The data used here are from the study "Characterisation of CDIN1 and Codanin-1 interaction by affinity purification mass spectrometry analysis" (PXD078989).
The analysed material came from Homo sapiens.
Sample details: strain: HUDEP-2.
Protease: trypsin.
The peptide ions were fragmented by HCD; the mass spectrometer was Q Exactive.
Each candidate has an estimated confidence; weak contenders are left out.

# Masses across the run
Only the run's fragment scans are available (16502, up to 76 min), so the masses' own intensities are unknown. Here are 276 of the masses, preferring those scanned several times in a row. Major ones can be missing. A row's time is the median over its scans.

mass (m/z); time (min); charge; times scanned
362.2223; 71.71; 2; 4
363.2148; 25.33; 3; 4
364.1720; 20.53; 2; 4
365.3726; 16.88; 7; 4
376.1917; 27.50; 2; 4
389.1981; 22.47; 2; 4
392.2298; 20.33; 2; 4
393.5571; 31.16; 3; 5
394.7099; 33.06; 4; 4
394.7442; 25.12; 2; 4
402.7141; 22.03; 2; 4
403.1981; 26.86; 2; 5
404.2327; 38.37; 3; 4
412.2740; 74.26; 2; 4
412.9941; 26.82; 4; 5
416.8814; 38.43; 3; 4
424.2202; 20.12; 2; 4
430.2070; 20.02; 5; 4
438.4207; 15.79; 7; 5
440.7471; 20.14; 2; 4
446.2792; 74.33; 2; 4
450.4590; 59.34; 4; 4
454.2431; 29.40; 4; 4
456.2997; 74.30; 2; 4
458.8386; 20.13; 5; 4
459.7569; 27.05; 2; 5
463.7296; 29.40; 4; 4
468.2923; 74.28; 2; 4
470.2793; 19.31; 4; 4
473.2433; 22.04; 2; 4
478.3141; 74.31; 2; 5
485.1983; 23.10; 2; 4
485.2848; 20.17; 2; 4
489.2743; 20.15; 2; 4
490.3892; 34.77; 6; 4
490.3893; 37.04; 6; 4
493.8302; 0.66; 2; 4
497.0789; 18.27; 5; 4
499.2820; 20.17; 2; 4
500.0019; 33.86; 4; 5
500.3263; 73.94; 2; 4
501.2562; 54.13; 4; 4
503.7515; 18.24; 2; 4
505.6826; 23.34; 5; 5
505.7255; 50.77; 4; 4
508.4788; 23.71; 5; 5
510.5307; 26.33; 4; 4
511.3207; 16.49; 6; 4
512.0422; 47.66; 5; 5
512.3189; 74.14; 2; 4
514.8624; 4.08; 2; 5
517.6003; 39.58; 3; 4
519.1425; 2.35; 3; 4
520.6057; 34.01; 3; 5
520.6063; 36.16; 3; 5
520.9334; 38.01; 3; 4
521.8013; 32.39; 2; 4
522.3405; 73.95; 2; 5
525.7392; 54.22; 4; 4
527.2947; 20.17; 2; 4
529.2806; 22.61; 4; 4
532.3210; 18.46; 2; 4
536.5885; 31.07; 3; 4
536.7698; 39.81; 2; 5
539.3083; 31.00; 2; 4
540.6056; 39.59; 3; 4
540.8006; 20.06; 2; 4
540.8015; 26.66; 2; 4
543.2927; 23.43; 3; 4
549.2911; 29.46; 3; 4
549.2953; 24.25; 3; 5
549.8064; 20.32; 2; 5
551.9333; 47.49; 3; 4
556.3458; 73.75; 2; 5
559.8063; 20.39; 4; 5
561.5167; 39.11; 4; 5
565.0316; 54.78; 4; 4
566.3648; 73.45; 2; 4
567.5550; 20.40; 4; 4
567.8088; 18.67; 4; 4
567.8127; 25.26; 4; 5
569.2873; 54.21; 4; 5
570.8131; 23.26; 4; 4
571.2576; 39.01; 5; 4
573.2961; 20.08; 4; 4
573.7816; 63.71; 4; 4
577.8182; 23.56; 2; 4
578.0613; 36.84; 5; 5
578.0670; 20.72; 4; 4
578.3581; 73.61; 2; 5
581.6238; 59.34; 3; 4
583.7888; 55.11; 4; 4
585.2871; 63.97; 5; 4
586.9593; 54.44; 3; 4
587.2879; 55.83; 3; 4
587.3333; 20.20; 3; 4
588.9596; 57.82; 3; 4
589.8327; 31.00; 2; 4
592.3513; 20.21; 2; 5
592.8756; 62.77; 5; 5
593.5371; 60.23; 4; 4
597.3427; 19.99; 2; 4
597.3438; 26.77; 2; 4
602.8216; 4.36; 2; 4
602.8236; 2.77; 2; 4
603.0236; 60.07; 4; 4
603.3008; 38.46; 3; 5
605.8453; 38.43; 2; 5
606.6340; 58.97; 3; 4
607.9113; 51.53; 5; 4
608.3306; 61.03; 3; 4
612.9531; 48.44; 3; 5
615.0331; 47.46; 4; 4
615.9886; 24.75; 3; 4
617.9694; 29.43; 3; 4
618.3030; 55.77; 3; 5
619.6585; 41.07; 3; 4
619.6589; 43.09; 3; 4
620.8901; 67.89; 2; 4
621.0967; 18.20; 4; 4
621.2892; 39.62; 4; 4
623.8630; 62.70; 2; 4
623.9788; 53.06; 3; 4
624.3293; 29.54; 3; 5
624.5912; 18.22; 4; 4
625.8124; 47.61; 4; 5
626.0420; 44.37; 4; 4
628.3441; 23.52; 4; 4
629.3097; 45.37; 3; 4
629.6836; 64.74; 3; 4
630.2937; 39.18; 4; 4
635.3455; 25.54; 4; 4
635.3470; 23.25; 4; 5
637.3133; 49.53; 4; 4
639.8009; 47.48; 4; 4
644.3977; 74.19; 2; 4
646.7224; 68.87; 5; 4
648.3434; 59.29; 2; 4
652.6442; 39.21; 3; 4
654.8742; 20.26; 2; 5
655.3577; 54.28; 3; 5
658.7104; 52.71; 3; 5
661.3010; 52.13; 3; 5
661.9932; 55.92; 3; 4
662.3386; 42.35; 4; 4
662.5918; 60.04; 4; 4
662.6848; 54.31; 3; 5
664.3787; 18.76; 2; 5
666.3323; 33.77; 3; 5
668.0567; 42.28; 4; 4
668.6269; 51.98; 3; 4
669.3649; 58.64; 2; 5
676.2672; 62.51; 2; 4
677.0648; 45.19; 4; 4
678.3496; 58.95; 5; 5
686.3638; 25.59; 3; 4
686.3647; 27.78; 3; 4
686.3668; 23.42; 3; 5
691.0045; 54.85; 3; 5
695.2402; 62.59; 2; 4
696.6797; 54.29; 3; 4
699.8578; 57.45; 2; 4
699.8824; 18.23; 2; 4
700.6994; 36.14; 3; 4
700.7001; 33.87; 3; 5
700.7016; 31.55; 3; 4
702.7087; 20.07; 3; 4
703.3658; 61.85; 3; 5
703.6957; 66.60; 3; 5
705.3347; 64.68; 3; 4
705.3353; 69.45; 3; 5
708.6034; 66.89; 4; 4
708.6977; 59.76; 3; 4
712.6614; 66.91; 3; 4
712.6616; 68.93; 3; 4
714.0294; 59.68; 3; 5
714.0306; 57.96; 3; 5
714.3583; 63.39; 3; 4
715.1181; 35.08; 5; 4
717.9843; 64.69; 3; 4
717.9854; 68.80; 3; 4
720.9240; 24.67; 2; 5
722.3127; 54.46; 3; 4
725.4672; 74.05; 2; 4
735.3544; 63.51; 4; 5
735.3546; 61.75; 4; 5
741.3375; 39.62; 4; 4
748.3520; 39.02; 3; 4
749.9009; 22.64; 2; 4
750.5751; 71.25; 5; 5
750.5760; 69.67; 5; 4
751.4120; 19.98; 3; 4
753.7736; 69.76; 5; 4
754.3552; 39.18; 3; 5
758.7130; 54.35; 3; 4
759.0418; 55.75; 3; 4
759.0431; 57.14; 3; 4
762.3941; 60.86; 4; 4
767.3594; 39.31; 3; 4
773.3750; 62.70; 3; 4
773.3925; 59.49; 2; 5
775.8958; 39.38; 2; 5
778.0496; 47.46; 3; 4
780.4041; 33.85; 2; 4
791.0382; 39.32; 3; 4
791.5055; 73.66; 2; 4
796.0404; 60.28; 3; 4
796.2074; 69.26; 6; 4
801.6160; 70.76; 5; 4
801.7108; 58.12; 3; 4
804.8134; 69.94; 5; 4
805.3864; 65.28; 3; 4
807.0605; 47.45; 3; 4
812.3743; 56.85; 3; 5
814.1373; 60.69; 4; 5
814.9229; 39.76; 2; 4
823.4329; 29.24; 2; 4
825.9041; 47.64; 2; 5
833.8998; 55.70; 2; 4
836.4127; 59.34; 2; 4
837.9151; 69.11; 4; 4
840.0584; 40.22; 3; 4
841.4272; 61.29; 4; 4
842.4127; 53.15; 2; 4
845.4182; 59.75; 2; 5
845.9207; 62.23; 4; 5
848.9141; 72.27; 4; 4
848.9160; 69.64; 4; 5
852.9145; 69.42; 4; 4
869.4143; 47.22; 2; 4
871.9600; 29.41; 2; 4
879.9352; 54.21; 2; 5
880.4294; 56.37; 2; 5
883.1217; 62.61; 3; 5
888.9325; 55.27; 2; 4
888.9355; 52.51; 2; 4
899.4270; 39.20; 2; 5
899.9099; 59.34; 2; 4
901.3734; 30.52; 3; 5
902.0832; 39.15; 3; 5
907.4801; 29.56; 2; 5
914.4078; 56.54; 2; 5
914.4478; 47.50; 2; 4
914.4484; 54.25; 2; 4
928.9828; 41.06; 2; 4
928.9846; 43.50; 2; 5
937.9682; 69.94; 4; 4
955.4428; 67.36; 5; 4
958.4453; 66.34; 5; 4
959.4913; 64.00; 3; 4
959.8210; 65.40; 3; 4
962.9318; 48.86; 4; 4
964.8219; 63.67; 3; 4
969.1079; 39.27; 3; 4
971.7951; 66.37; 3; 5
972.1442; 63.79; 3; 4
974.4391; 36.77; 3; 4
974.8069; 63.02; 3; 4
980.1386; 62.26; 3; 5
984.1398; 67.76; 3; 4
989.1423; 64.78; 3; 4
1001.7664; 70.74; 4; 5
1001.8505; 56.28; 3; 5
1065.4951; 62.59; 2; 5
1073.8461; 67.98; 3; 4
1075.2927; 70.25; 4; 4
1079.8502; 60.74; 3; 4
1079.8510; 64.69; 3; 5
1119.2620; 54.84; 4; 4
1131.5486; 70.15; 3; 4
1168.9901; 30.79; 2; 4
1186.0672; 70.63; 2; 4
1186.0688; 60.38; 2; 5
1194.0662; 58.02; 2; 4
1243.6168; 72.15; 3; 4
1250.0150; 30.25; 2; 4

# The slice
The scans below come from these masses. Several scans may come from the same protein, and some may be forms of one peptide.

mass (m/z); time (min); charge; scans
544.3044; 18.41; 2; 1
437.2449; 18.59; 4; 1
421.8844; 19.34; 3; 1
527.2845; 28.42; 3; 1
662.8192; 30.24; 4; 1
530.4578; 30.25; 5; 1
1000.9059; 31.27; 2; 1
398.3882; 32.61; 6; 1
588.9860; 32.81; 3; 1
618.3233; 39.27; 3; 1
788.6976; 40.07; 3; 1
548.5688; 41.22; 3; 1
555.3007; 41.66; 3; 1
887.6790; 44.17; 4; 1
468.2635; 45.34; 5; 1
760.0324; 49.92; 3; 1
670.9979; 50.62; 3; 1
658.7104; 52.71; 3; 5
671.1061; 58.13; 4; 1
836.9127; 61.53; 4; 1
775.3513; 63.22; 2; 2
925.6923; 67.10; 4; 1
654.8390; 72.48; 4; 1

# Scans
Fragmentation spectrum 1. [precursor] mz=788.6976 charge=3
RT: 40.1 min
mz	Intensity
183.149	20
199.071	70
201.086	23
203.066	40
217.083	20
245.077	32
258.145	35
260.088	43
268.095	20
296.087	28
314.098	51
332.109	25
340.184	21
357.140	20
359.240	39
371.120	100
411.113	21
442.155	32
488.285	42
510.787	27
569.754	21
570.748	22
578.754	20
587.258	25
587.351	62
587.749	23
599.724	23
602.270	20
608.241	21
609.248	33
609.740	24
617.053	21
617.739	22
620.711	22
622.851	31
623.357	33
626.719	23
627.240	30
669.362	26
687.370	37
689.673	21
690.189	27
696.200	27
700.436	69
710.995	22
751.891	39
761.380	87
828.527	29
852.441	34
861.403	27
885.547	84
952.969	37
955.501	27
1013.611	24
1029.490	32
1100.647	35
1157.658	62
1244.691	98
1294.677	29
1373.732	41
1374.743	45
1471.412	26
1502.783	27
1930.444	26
Suggested sequence: ESDGASDEAEESGSQGKLVEALR
Posterior probability: 99%
From: Protein phosphatase 1B (PPM1B, O75688)
Annotated peaks: b2-H2O (199.07), int(EA) (201.09), int(SD) (203.07), b2 (217.08), int(DE) (245.08), int(SDG) (260.09), b3-H2O (314.10), b3 (332.11), y3 (359.24), b4-H2O (371.12), b5-H2O (442.16), y4 (488.29), y5 (587.35), y12(2+) (622.85), y12(2+) iso1 (623.36), y13(2+) (687.37), y6 (700.44), y14(2+) (751.89), y7 (828.53), y8 (885.55), y18(2+) (952.97), y9 (1013.61), y10 (1100.65), y11 (1157.66), y12 (1244.69), y13 (1373.73), y13 iso1 (1374.74), y14 (1502.78)

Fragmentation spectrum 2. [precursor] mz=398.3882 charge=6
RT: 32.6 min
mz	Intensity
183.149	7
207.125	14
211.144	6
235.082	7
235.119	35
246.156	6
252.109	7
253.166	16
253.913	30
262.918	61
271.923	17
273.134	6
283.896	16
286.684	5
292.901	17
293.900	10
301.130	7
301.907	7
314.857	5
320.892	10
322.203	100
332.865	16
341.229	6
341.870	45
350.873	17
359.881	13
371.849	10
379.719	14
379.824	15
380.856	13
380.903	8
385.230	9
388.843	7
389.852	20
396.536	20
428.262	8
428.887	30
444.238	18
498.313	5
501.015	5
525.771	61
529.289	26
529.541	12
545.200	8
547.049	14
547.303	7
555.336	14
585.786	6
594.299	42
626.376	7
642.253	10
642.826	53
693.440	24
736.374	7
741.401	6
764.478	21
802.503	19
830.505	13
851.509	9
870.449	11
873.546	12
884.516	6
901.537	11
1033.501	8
Suggested sequence: LSALRPIVNHPHYEDAGLRAR
Posterior probability: 90%
From: Protein C-mannosyl-transferase DPY19L1 (DPY19L1, Q2PZI1)
Annotated peaks: y2 (246.16), y5(2+) (286.68), y6(2+) (322.20), int(ALR) (341.23), y7(2+) (379.72), y3-NH3 (385.23), y10(3+) (396.54), int(SALR) (428.26), y11(3+) (428.89), y8(2+) (444.24), y4-NH3 (498.31), y9(2+) (525.77), int(HYED) (545.20), y5-NH3 (555.34), y10-NH3(2+) (585.79), y10(2+) (594.30), y6-NH3 (626.38), int(PHYED) (642.25), y11(2+) (642.83), y7-NH3 (741.40), y8-NH3 (870.45), y9-NH3 (1033.50)

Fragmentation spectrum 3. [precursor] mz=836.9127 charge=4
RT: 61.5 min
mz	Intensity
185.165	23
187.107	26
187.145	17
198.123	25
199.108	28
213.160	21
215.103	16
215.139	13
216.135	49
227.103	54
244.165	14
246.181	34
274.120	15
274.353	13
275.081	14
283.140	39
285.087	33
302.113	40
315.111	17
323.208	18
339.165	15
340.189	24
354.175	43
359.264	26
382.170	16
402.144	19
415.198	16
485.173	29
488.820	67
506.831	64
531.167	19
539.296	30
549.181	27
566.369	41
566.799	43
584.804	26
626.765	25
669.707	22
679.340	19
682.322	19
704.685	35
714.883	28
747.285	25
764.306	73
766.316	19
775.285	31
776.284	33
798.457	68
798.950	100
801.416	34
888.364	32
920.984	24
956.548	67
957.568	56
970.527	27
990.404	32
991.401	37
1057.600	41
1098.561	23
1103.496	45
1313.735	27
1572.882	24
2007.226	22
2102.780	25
Suggested sequence: SKPGC[+57.0215]SM[+15.9949]PEIWDVEDPANAGKTPLC[+57.0215]NLLVK as its M+2 isotope
Posterior probability: 50%
Alternatives: SKPGC[+57.0215]SM[+15.9949]PEIWDVEDPAN[+0.9840]AGKTPLC[+57.0215]NLLVK as its M+1 isotope 25%; SKP[+15.9949]GC[+57.0215]SMPEIWDVEDPANAGKTPLC[+57.0215]NLLVK as its M+2 isotope 15%
From: Protein C-mannosyl-transferase DPY19L1 (DPY19L1, Q2PZI1)
Annotated peaks under the best match: b2-H2O (198.12), b2-NH3 (199.11), b2 (216.14), y2 (246.18), int(PAN) (283.14), int(PGC[+57.0215]) (315.11), int(PEI) (340.19), int(PANA) (354.18), y3 (359.26), int(PGC[+57.0215]S) (402.14), int(IWD) (415.20), int(PANAGK) (539.30), int(PGC[+57.0215]SM[+15.9949]) (549.18), b7-NH3 (747.29), b7 (764.31), y15(2+) (798.46), y8 (956.55), b9 (990.40), b9 iso1 (991.40), y9 (1057.60), b10 (1103.50), y12 (1313.74)

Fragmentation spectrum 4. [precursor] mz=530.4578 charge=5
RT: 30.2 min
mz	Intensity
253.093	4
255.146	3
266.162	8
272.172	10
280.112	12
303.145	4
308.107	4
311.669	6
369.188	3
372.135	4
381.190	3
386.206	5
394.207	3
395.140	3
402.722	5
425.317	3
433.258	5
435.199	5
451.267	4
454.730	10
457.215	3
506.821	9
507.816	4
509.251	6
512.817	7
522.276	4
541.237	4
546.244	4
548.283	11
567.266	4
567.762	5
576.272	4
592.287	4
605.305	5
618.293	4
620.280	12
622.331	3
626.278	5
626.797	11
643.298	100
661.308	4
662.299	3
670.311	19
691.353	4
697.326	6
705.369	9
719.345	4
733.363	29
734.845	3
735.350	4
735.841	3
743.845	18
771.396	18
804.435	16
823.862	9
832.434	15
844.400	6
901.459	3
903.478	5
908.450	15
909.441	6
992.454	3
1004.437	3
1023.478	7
Suggested sequence: AVLYRN[+0.9840]GQVC[+57.0215]FSTQDHKPC[+57.0215]NPR
Posterior probability: 75%
Alternatives: AVLYRNGQVC[+57.0215]FSTQDHKPC[+57.0215]NPR as its M+1 isotope 10%
Deamidation and a 13C precursor both add about 1 Da.
From: Protein phosphatase 1B (PPM1B, O75688)
Annotated peaks under the best match: int(DH) (253.09), y2-NH3 (255.15), int(HK) (266.16), y2 (272.17), int(C[+57.0215]F-CO) (280.11), int(C[+57.0215]F) (308.11), y3-NH3 (369.19), int(PC[+57.0215]N) (372.14), int(DHK) (381.19), int(C[+57.0215]FS) (395.14), int(LYR) (433.26), int(YRN[+0.9840]) (435.20), y7(2+) (454.73), int(RN[+0.9840]GQ) (457.22), y4 (546.24), int(LYRN[+0.9840]) (548.28), y9-H2O(2+) (567.27), y9-NH3(2+) (567.76), y9(2+) (576.27), y5-NH3 (626.28), y10(2+) (626.80), y5 (643.30), y11-H2O(2+) (661.31), y11(2+) (670.31), y12-H2O(2+) (734.85), y12-H2O(2+) iso1 (735.35), y12(2+) (743.85), y6 (771.40), y13(2+) (823.86), b8 (903.48), y7 (908.45), y8 (1023.48)

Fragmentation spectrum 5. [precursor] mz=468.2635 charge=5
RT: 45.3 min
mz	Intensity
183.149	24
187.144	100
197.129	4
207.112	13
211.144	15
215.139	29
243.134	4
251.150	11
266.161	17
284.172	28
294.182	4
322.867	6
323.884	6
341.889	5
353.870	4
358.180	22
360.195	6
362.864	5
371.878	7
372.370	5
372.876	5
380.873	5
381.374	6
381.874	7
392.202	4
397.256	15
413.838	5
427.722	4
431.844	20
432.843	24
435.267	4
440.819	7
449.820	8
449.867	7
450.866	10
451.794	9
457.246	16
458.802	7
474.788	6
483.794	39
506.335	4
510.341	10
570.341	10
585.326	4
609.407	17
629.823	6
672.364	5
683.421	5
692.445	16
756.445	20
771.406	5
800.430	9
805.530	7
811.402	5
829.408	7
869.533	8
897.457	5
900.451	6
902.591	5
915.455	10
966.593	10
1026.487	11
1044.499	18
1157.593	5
Suggested sequence: TLEDGKKEAAASGLPLM[+15.9949]VIIHK
Posterior probability: 90%
From: Thioredoxin domain-containing protein 12 (TXNDC12, O95881)
Annotated peaks: int(LP-CO) (183.15), a2 (187.14), b2-H2O (197.13), int(LP) (211.14), b2 (215.14), int(LE) (243.13), int(IH) (251.15), y2-H2O (266.16), y2 (284.17), y8(3+) (322.87), int(PLM[+15.9949]) (358.18), int(LM[+15.9949]V) (360.20), y3 (397.26), y7(2+) (435.27), y8-CH4SO(2+) (451.79), int(PLM[+15.9949]V) (457.25), y8(2+) (483.79), y4 (510.34), y5 (609.41), b13(2+) (629.82), int(PLM[+15.9949]VII) (683.42), y6-CH4SO (692.45), y6 (756.45), y7-CH4SO (805.53), y7 (869.53), y8 (966.59)

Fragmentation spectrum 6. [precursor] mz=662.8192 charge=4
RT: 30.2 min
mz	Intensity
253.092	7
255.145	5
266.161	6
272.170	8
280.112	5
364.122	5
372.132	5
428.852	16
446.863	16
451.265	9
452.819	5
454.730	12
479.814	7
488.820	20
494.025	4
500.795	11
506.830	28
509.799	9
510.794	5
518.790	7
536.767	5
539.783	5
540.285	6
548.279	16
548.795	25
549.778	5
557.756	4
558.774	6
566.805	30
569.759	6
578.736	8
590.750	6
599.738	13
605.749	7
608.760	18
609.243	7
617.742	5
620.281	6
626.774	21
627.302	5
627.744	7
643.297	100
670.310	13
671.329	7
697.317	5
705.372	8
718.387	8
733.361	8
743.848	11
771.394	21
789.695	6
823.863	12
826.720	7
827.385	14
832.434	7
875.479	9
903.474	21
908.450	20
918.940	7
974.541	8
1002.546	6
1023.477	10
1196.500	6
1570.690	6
Suggested sequence: AVLYRN[+0.9840]GQVC[+57.0215]FSTQDHKPC[+57.0215]NPR
Posterior probability: 95%
From: Protein phosphatase 1B (PPM1B, O75688)
Annotated peaks: y2-NH3 (255.15), y2 (272.17), int(PC[+57.0215]N) (372.13), y7(2+) (454.73), int(LYRN[+0.9840]) (548.28), y5 (643.30), y11(2+) (670.31), b6 (718.39), y12(2+) (743.85), y6 (771.39), y13(2+) (823.86), y20(3+) (826.72), a8 (875.48), b8 (903.47), y7 (908.45), a9 (974.54), b9 (1002.55), y8 (1023.48)

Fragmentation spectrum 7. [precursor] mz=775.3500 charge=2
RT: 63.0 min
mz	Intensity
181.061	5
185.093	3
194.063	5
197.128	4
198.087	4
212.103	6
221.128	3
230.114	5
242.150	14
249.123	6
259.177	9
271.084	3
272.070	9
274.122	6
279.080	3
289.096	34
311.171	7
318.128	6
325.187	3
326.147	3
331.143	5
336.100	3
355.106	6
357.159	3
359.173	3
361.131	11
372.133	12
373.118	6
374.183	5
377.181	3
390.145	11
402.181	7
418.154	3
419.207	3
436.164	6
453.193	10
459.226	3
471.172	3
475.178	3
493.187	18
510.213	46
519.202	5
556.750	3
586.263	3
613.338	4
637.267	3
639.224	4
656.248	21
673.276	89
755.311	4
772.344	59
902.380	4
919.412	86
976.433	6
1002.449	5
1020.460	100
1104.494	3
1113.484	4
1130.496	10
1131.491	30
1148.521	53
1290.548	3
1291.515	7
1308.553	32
Suggested sequence: unidentified

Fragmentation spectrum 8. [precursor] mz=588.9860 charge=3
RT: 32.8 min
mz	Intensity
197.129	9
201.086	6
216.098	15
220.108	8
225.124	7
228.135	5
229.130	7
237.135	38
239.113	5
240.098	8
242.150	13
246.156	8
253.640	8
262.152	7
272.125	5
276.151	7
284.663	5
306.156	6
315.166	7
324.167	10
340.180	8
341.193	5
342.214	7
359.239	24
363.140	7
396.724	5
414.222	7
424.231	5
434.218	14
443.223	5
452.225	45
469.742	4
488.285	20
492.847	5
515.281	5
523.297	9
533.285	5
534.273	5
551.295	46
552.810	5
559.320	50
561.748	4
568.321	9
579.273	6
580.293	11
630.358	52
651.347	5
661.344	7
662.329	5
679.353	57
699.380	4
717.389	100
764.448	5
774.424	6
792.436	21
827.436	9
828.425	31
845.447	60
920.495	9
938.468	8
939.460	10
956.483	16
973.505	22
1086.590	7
Suggested sequence: no peptide assigned

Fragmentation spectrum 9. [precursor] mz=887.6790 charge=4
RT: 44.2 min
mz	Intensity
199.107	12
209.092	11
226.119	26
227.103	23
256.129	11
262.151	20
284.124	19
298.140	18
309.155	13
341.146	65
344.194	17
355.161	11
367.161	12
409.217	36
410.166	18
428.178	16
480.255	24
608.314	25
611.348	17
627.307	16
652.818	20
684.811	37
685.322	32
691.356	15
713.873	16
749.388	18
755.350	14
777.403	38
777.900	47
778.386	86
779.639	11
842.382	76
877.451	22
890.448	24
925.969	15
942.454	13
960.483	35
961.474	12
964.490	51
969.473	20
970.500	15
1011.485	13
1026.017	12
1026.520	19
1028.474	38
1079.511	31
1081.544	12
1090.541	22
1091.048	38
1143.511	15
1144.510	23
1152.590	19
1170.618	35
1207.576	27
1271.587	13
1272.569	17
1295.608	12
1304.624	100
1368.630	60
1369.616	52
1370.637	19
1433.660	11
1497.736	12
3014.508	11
Suggested sequence: GTKGPGITGTKGDPTGAGPEASLEPGADSVSM[+15.9949]QAFSR
Posterior probability: 99%
From: RNA-binding protein 10 (RBM10, P98175)
Annotated peaks: int(AGP) (226.12), int(PTG) (256.13), y2 (262.15), int(GPE) (284.12), int(PEA) (298.14), int(PGAD) (341.15), b4 (344.19), int(AGPE) (355.16), y3 (409.22), int(PGADS) (428.18), y4 (480.26), y5 (608.31), b7 (611.35), y13-CH4SO(2+) (652.82), y13(2+) (684.81), y6-CH4SO (691.36), y6 (755.35), b18(2+) (777.40), b18(2+) iso1 (777.90), y7-CH4SO (778.39), y7 (842.38), y8-CH4SO (877.45), b20(2+) (890.45), b21(2+) (925.97), b22-H2O(2+) (960.48), y9-CH4SO (964.49), b22(2+) (969.47), b23(2+) (1026.02), b23(2+) iso1 (1026.52), y9 (1028.47), y10-CH4SO (1079.51), b24-H2O(2+) (1081.54), b24(2+) (1090.54), b24(2+) iso1 (1091.05), y10 (1143.51), b13-H2O (1152.59), b13 (1170.62), y12-CH4SO (1207.58), y12 (1271.59), b29-NH3(2+) (1295.61), y13-CH4SO (1304.62), y13 (1368.63), y14-CH4SO (1433.66)

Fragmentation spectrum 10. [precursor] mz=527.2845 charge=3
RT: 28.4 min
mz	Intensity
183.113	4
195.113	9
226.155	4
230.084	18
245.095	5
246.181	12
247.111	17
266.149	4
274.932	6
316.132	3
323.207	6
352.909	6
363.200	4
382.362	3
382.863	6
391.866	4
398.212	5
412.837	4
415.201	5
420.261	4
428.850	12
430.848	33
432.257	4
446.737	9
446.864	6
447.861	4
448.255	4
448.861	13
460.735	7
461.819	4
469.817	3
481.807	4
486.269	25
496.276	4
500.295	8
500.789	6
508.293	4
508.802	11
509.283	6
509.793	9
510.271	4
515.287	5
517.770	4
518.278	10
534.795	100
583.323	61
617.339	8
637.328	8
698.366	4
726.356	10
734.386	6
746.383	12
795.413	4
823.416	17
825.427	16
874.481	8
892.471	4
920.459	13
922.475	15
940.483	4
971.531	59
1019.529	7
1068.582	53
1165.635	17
Suggested sequence: VM[+15.9949]PAPPPKENAWVK
Posterior probability: 99%
From: Eukaryotic translation initiation factor 4B (EIF4B, P23588)
Annotated peaks: b2-CH4SO (183.11), int(PP) (195.11), int(PK) (226.16), int(M[+15.9949]P) (245.10), y2 (246.18), b2 (247.11), int(PAP) (266.15), int(M[+15.9949]PA) (316.13), int(PPK) (323.21), int(PAPP) (363.20), b4 (415.20), int(PPPK) (420.26), y3 (432.26), b5-CH4SO (448.26), y8(2+) (486.27), y9(2+) (534.80), y10(2+) (583.32), y5 (617.34), int(PPKENA) (637.33), int(PKENAW) (726.36), y6 (746.38), y7 (874.48), y8 (971.53), y9 (1068.58), y10 (1165.64)

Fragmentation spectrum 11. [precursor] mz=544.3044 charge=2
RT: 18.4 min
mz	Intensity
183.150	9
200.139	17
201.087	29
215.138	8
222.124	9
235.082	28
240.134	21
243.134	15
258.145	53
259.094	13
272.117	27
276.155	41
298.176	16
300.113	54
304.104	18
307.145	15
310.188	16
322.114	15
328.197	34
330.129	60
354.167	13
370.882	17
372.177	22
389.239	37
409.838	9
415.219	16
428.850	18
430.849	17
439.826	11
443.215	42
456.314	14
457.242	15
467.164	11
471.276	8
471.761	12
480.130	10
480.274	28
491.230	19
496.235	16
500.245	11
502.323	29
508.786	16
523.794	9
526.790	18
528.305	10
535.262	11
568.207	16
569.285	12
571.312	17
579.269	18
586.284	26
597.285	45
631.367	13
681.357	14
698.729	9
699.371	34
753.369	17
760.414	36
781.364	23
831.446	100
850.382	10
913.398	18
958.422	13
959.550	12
Suggested sequence: GAKAEEILEK
Posterior probability: 99%
From: Large ribosomal subunit protein uL5 (RPL11, P62913)
Annotated peaks: b3-NH3 (240.13), y2-H2O (258.15), y2 (276.16), b4-H2O (310.19), b4 (328.20), int(AEE) (330.13), int(EEI-H2O) (354.17), int(EEI) (372.18), y3 (389.24), int(AEEI) (443.22), b5 (457.24), y8-H2O(2+) (471.28), y8-NH3(2+) (471.76), y8(2+) (480.27), y4 (502.32), b6 (586.28), y5 (631.37), b7-H2O (681.36), b7 (699.37), y6 (760.41), y7 (831.45), y8 (959.55)

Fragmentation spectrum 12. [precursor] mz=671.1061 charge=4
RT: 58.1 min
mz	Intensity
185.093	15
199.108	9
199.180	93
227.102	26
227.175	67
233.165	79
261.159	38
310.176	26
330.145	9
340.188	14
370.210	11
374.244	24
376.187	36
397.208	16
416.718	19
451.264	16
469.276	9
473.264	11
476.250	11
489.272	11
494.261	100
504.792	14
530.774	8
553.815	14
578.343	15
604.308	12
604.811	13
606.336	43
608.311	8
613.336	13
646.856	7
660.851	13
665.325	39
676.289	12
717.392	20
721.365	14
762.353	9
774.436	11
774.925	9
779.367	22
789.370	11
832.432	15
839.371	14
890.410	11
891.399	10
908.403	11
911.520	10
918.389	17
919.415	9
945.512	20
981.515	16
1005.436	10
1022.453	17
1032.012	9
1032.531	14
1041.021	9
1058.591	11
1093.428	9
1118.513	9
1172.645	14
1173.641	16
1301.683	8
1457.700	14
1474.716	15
Suggested sequence: ILFLDPSGKVHPEIINENGNPSYK
Posterior probability: 99%
From: Thioredoxin domain-containing protein 12 (TXNDC12, O95881)
Annotated peaks: int(PS) (185.09), y3(2+) (199.11), a2 (199.18), int(PE) (227.10), b2 (227.18), int(LF-CO) (233.17), int(LF) (261.16), y2 (310.18), int(PEI) (340.19), int(PSGK) (370.21), b3 (374.24), int(FLD) (376.19), y3 (397.21), int(PSGKV) (469.28), y4-H2O (476.25), int(LFLD) (489.27), y4 (494.26), int(PSGKVH) (606.34), y6 (665.33), b13(2+) (717.39), y7 (779.37), y8 (908.40), y9-NH3 (1005.44), y9 (1022.45), y19-NH3(2+) (1032.01), y10-NH3 (1118.51), y13-NH3 (1457.70), y13 (1474.72)

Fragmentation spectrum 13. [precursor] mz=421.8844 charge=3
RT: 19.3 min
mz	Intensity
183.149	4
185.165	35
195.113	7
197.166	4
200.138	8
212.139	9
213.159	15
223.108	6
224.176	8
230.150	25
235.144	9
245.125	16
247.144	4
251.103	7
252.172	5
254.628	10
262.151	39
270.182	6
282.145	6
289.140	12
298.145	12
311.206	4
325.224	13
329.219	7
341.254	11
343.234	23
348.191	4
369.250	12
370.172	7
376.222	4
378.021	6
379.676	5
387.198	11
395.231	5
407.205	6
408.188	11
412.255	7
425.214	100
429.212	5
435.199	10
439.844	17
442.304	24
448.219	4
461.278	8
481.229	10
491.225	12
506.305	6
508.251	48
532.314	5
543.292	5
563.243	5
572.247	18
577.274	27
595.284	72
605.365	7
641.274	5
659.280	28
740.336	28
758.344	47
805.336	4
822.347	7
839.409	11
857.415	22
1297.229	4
Suggested sequence: TKIVYSM[+15.9949]YSR
Posterior probability: 99%
From: Protein C-mannosyl-transferase DPY19L1 (DPY19L1, Q2PZI1)
Annotated peaks: b2-H2O (212.14), b2 (230.15), y2-NH3 (245.13), y2 (262.15), b3-H2O (325.22), int(KIV) (341.25), b3 (343.23), int(IVY) (376.22), y3-H2O (407.21), y3-NH3 (408.19), y3 (425.21), b4 (442.30), y4-CH4SO (508.25), y4 (572.25), y5-CH4SO (595.28), b5 (605.37), y5-H2O (641.27), y5 (659.28), y6-CH4SO (758.34), y6 (822.35), y7-CH4SO (857.42)

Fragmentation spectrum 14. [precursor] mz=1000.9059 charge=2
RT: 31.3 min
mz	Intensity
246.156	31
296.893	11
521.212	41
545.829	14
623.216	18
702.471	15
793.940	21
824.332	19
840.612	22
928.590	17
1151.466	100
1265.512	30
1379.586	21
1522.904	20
Suggested sequence: M[+15.9949]SMQELNPETSTDC[+57.0215]DAR
Posterior probability: 45%
Alternatives: MSM[+15.9949]QELNPETSTDC[+57.0215]DAR 40%
The fragments leave the site open.
From: RecQ-like DNA helicase BLM (BLM, P54132)
Annotated peaks under the best match: y2 (246.16), y4 (521.21), b5 (623.22), y7 (824.33), y10 (1151.47), y11 (1265.51)

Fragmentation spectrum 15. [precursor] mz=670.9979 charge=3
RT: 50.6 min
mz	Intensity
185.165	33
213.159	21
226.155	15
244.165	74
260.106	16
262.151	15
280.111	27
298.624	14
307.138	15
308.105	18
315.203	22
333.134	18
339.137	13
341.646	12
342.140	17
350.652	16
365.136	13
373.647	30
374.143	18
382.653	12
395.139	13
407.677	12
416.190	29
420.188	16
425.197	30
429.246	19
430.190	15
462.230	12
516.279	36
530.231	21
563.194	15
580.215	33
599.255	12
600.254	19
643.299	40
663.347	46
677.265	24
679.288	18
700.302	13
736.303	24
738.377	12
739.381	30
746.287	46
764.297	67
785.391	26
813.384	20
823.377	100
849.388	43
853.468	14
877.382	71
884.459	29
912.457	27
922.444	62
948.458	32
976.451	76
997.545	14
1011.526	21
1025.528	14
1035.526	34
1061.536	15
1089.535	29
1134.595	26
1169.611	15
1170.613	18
Suggested sequence: GSRDNM[+15.9949]SIVLVC[+57.0215]FSNAPK
Posterior probability: 99%
From: Protein phosphatase 1B (PPM1B, O75688)
Annotated peaks: int(IV-CO) (185.17), int(IV) (213.16), y2-H2O (226.16), y2 (244.17), int(VC[+57.0215]) (260.11), int(C[+57.0215]F-CO) (280.11), int(C[+57.0215]F) (308.11), y3 (315.20), b6(2+) (339.14), b7-H2O(2+) (373.65), b7-NH3(2+) (374.14), b7(2+) (382.65), int(C[+57.0215]FS) (395.14), b4 (416.19), int(FSNA) (420.19), y4 (429.25), b8-H2O(2+) (430.19), y5 (516.28), b5 (530.23), y6 (663.35), b6 (677.27), b7-CH4SO (700.30), a7 (736.30), b7-H2O (746.29), b7 (764.30), b8-CH4SO (813.38), y7 (823.38), a8 (849.39), b8 (877.38), b9-CH4SO (912.46), y8 (922.44), a9 (948.46), b9 (976.45), y9 (1035.53), a10 (1061.54), b10 (1089.54), y10 (1134.60)

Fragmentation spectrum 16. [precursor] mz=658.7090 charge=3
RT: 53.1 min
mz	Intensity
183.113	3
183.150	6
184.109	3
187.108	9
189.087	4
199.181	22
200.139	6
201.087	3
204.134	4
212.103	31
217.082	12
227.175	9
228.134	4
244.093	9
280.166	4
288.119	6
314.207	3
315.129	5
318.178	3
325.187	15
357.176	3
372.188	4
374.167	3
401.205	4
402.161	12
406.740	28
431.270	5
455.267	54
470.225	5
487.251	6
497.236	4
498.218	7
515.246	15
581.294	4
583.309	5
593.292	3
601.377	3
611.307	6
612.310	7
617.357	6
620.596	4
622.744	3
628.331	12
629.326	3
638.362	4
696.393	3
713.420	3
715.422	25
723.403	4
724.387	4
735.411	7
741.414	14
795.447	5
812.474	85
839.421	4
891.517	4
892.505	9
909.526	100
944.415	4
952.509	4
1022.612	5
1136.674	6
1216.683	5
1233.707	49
Suggested sequence: ILSAENIPNLPPGGGLAGKR
Posterior probability: 99%
From: Protein phosphatase 1B (PPM1B, O75688)
Annotated peaks: int(PN-CO) (184.11), a2 (199.18), int(NI-CO) (200.14), int(AE) (201.09), int(PN) (212.10), b2 (227.18), int(NI) (228.13), int(EN) (244.09), int(SAE) (288.12), b3 (314.21), int(AEN) (315.13), int(NIP) (325.19), int(ENI) (357.18), int(LSAE) (401.21), int(SAEN) (402.16), y9(2+) (406.74), y4 (431.27), y10(2+) (455.27), y6 (601.38), b6-NH3 (611.31), y13(2+) (617.36), b6 (628.33), a7 (713.42), y8 (715.42), b7-H2O (723.40), b7-NH3 (724.39), b7 (741.41), y16(2+) (795.45), y9 (812.47), y10-NH3 (892.51), y10 (909.53), b9 (952.51), y11 (1022.61), y13-NH3 (1216.68), y13 (1233.71)

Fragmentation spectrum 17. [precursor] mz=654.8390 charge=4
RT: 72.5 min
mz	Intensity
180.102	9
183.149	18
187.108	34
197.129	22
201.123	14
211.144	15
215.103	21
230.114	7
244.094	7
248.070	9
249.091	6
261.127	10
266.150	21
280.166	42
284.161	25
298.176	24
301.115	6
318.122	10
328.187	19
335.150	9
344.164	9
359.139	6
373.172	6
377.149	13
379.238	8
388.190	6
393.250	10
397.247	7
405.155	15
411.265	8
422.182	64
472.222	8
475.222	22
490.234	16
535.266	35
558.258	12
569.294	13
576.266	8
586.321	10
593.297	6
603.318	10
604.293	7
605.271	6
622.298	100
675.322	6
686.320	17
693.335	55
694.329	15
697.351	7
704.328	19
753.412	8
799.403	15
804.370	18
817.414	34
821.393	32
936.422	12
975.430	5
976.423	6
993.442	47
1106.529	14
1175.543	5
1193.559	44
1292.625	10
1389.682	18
Suggested sequence: [+42.0106]-DVVMTQTPLSLPVSLGDQASISC[+57.0215]R
Posterior probability: 90%
Annotated peaks: int(PL-CO) (183.15), int(VS) (187.11), int(PV) (197.13), int(LS) (201.12), int(PL) (211.14), int(TQ) (230.11), int(DQ) (244.09), int(SC[+57.0215]) (248.07), int(PVS-H2O) (266.15), int(PLS-H2O) (280.17), int(PVS) (284.16), int(PLS) (298.18), int(GDQ) (301.12), y2-NH3 (318.12), a3 (328.19), y2 (335.15), int(SLGD) (373.17), int(SLPV) (397.25), y3-NH3 (405.16), y3 (422.18), y4 (535.27), int(PVSLGD) (569.29), y5-H2O (604.29), y5-NH3 (605.27), y5 (622.30), y6-H2O (675.32), y6 (693.34), y7-NH3 (804.37), y7 (821.39), y8 (936.42), y9-H2O (975.43), y9-NH3 (976.42), y9 (993.44), y10 (1106.53), y11-H2O (1175.54), y11 (1193.56), y12 (1292.63), y13 (1389.68)

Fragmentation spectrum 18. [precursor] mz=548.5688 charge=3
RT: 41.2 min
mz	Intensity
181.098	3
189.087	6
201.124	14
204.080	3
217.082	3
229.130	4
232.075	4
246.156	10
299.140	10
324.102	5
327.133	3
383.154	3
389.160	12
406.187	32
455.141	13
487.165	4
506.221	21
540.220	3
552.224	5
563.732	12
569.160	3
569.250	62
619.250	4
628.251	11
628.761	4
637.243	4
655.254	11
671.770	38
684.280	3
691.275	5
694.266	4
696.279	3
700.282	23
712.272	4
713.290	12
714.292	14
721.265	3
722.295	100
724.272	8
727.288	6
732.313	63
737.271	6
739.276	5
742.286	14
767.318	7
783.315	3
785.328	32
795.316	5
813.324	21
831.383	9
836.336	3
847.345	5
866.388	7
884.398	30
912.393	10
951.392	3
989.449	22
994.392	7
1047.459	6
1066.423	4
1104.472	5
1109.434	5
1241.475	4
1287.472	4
Suggested sequence: SLTSEDSAVYYC[+57.0215]AR with a sodium ion in place of a proton (+21.982 Da) (unlocalised)
Posterior probability: 90%
Annotated peaks: int(TS) (189.09), b2 (201.12), int(C[+57.0215]A-CO) (204.08), y2-NH3 (229.13), int(C[+57.0215]A) (232.08), y2 (246.16), int(YY-CO) (299.14), int(YC[+57.0215]) (324.10), int(YY) (327.13), y3-NH3 (389.16), y3 (406.19), int(TSE[+21.9819]D) (455.14), int(YYC[+57.0215]) (487.17), y4-NH3 (552.22), y4 (569.25), y10-H2O(2+) (619.25), y10(2+) (628.25), b6-H2O (637.24), b6 (655.25), y11(2+) (671.77), y12-H2O(2+) (713.29), a7 (714.29), y12(2+) (722.30), b7-H2O (724.27), y5 (732.31), b7 (742.29), a8 (785.33), b8-H2O (795.32), b8 (813.32), y6 (831.38), a9 (884.40), b9 (912.39), y8 (989.45), y9 (1104.47)

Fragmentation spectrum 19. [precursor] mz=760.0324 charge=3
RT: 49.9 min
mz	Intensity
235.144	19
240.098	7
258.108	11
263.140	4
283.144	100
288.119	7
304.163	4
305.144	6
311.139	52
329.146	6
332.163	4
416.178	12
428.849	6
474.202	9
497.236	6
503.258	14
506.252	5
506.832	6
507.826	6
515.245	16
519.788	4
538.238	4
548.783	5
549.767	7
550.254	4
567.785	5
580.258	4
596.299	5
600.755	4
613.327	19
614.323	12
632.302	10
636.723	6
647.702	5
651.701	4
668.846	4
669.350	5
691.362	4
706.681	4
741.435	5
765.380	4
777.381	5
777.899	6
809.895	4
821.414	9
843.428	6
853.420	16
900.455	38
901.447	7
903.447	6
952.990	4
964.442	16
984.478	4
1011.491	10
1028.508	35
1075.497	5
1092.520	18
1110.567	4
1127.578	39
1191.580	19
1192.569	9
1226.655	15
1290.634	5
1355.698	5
Suggested sequence: YFYVSAEQVVQGM[+15.9949]KEAQER
Posterior probability: 99%
From: Thioredoxin domain-containing protein 12 (TXNDC12, O95881)
Annotated peaks: int(YV-CO) (235.14), int(EQ-H2O) (240.10), int(EQ) (258.11), int(YV) (263.14), a2 (283.14), int(SAE) (288.12), y2 (304.16), b2 (311.14), int(AEQ) (329.15), int(SAEQ) (416.18), b3 (474.20), y4 (503.26), y9-NH3(2+) (538.24), y10(2+) (596.30), y5 (632.30), y13-H2O(2+) (765.38), y14-CH4SO(2+) (777.90), y14(2+) (809.90), y15-CH4SO(2+) (821.41), y7-CH4SO (843.43), y15(2+) (853.42), y8-CH4SO (900.46), y8 (964.44), y17(2+) (984.48), y9-CH4SO (1028.51), y9-NH3 (1075.50), y9 (1092.52), y10-CH4SO (1127.58), y10 (1191.58), y11-CH4SO (1226.66), y11 (1290.63)

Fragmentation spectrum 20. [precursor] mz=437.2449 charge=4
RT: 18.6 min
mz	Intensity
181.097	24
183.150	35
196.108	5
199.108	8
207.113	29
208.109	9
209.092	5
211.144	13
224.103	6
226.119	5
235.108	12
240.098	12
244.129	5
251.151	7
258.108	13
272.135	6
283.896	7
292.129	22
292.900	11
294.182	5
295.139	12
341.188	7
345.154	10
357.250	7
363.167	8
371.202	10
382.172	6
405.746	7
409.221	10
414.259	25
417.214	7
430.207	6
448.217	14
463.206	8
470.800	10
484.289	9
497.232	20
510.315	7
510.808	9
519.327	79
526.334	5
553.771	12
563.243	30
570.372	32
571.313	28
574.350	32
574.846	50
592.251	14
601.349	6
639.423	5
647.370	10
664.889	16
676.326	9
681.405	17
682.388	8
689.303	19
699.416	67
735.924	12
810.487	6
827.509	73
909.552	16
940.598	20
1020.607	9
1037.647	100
Suggested sequence: SSTAAYQPIKEGRPIK
Posterior probability: 99%
From: RecQ-like DNA helicase BLM (BLM, P54132)
Annotated peaks: int(PI-CO) (183.15), int(AY-CO) (207.11), int(PI) (211.14), int(QP) (226.12), int(AY) (235.11), int(TAA) (244.13), b3-H2O (258.11), int(YQ) (292.13), y3 (357.25), int(AYQ) (363.17), y7-NH3(2+) (405.75), y7(2+) (414.26), y8(2+) (470.80), y9-NH3(2+) (510.81), y9(2+) (519.33), b6-H2O (563.24), y5 (570.37), y10-H2O(2+) (574.35), y10-NH3(2+) (574.85), y11(2+) (664.89), y6-H2O (681.41), y6-NH3 (682.39), y6 (699.42), y13(2+) (735.92), y7-NH3 (810.49), y7 (827.51), y8 (940.60), y9 (1037.65)

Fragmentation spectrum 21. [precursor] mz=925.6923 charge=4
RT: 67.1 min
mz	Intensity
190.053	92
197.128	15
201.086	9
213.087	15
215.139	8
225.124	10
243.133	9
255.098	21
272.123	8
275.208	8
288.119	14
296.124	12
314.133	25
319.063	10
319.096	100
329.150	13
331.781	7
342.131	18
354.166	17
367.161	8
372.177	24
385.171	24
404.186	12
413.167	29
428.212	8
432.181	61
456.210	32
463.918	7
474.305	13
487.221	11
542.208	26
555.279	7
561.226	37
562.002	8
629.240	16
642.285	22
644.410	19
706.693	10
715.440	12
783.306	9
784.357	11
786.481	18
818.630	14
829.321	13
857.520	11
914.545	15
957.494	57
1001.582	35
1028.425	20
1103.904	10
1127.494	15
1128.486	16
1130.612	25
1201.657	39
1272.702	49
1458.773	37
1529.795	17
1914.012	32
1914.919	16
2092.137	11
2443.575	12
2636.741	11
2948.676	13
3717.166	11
Suggested sequence: [+42.0106]-M[+15.9949]ELEVPDEAESAEAGAVPSEAAWAAESGAAAGLAQKK
Posterior probability: 99%
From: Phosphatidylinositol 4-phosphate 5-kinase type-1 gamma (PIP5K1C, O60331)
Annotated peaks: b1 (190.05), int(VP) (197.13), int(EA) (201.09), int(PD) (213.09), int(EL-CO) (215.14), int(EL-H2O) (225.12), int(EL) (243.13), b2-CH4SO (255.10), int(AEA) (272.12), y2 (275.21), int(AES) (288.12), int(PSE-H2O) (296.12), int(PSE) (314.13), b2 (319.10), int(PDE) (342.13), int(ELE-H2O) (354.17), int(ELE) (372.18), int(PSEA) (385.17), a3 (404.19), int(PDEA) (413.17), b3 (432.18), int(PSEAA) (456.21), y4 (474.31), int(PDEAE) (542.21), b4 (561.23), int(PDEAES) (629.24), b5-H2O (642.29), y6 (644.41), y7 (715.44), y8 (786.48), y9 (857.52), y10 (914.55), y20(2+) (957.49), y11 (1001.58), y12 (1130.61), y13 (1201.66), y14 (1272.70), y15 (1458.77), y16 (1529.80)

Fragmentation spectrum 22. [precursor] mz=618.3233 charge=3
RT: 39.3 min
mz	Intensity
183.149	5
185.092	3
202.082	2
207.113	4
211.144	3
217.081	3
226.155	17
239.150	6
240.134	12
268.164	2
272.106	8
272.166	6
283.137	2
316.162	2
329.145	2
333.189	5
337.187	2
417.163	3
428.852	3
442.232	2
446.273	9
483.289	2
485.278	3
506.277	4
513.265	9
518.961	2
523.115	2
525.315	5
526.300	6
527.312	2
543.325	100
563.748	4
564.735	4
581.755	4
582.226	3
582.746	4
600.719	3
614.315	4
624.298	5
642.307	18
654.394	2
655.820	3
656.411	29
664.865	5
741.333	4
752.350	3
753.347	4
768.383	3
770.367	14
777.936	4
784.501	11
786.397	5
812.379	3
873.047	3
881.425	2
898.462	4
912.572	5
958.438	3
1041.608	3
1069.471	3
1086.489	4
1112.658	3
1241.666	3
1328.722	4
Suggested sequence: C[+39.9949]GVPKSEAEQKLPLGTR
Posterior probability: 70%
From: RNA-binding protein 10 (RBM10, P98175), if the peptide is right
Annotated peaks: int(LP-CO) (183.15), int(LP) (211.14), int(SE) (217.08), int(PK) (226.16), int(PLG) (268.16), a3 (272.11), y5(2+) (272.17), y3-NH3 (316.16), int(AEQ) (329.15), y3 (333.19), int(SEAE) (417.16), int(PKSE) (442.23), y4 (446.27), int(PKSEA) (513.27), y5-H2O (525.32), y5-NH3 (526.30), y5 (543.33), int(PKSEAE) (642.31), b12(2+) (655.82), y6 (656.41), y12(2+) (664.87), b7 (741.33), y7 (784.50), y8 (912.57), y9 (1041.61), b10 (1069.47), y10 (1112.66), y11 (1241.67), y12 (1328.72)

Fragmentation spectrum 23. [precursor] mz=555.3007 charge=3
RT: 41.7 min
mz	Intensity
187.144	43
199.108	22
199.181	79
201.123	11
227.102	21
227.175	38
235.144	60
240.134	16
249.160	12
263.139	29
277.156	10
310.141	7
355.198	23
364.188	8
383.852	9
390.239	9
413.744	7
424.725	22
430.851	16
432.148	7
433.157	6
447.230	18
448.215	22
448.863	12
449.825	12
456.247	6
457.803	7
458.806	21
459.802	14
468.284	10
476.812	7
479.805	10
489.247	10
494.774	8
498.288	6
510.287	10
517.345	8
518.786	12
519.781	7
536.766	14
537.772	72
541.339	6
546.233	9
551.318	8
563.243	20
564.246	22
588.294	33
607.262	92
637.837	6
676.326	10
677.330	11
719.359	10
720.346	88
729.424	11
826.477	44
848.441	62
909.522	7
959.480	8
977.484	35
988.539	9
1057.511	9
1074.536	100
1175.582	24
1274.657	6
Suggested sequence: LLYVTPEKIC[+57.0215]ASNR
Posterior probability: 99%
From: RecQ-like DNA helicase BLM (BLM, P54132)
Annotated peaks: int(TP) (199.11), a2 (199.18), int(VT) (201.12), int(PE) (227.10), b2 (227.18), int(YV-CO) (235.14), int(LY-CO) (249.16), int(YV) (263.14), int(LY) (277.16), int(PEK) (355.20), int(YVT) (364.19), b3 (390.24), y7(2+) (424.73), y4 (447.23), int(TPEK) (456.25), int(PEKI) (468.28), y8(2+) (489.25), y9(2+) (537.77), y10(2+) (588.29), y5 (607.26), y12(2+) (719.36), y6 (720.35), y7 (848.44), y8-H2O (959.48), y8 (977.48), y9-NH3 (1057.51), y9 (1074.54), y10 (1175.58), y11 (1274.66)

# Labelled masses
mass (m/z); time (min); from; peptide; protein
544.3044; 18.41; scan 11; GAKAEEILEK; RPL11
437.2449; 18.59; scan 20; SSTAAYQPIKEGRPIK; BLM
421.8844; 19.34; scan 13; TKIVYSM[+15.9949]YSR; DPY19L1
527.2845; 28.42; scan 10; VM[+15.9949]PAPPPKENAWVK; EIF4B
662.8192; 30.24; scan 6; AVLYRN[+0.9840]GQVC[+57.0215]FSTQDHKPC[+57.0215]NPR; PPM1B
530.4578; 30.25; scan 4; AVLYRN[+0.9840]GQVC[+57.0215]FSTQDHKPC[+57.0215]NPR (uncertain); PPM1B
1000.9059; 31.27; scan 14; M[+15.9949]SMQELNPETSTDC[+57.0215]DAR (site uncertain); BLM
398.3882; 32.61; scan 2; LSALRPIVNHPHYEDAGLRAR; DPY19L1
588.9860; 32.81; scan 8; not assigned; -
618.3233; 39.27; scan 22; C[+39.9949]GVPKSEAEQKLPLGTR (uncertain); RBM10, if the peptide is right
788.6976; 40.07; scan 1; ESDGASDEAEESGSQGKLVEALR; PPM1B
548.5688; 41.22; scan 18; SLTSEDSAVYYC[+57.0215]AR with a sodium ion in place of a proton (+21.982 Da); the site is not settled; -
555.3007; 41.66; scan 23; LLYVTPEKIC[+57.0215]ASNR; BLM
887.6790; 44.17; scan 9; GTKGPGITGTKGDPTGAGPEASLEPGADSVSM[+15.9949]QAFSR; RBM10
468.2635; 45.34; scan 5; TLEDGKKEAAASGLPLM[+15.9949]VIIHK; TXNDC12
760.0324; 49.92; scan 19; YFYVSAEQVVQGM[+15.9949]KEAQER; TXNDC12
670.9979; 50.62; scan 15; GSRDNM[+15.9949]SIVLVC[+57.0215]FSNAPK; PPM1B
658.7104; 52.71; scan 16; ILSAENIPNLPPGGGLAGKR; PPM1B
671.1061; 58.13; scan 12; ILFLDPSGKVHPEIINENGNPSYK; TXNDC12
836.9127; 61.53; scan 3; SKPGC[+57.0215]SM[+15.9949]PEIWDVEDPANAGKTPLC[+57.0215]NLLVK as its M+2 isotope (modification uncertain); DPY19L1
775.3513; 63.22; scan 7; not assigned; -
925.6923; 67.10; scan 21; [+42.0106]-M[+15.9949]ELEVPDEAESAEAGAVPSEAAWAAESGAAAGLAQKK; PIP5K1C
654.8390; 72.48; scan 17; [+42.0106]-DVVMTQTPLSLPVSLGDQASISC[+57.0215]R; -

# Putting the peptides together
- Scans 1, 4, 6, 15 and 16: 4 peptides of Protein phosphatase 1B (PPM1B, O75688). These scans cover residues 154-175, 283-300, 341-360 and 375-397 of its 479 residues.
- Scans 2, 3 and 13: 3 peptides of Protein C-mannosyl-transferase DPY19L1 (DPY19L1, Q2PZI1). These scans cover residues 564-594 and 623-652 of its 675 residues.
- Scans 5, 12 and 19: 3 peptides of Thioredoxin domain-containing protein 12 (TXNDC12, O95881). These scans cover residues 42-63 and 115-157 of its 172 residues.
- Scans 14, 20 and 23: 3 peptides of RecQ-like DNA helicase BLM (BLM, P54132). These scans cover residues 348-364, 579-594 and 762-775 of its 1417 residues.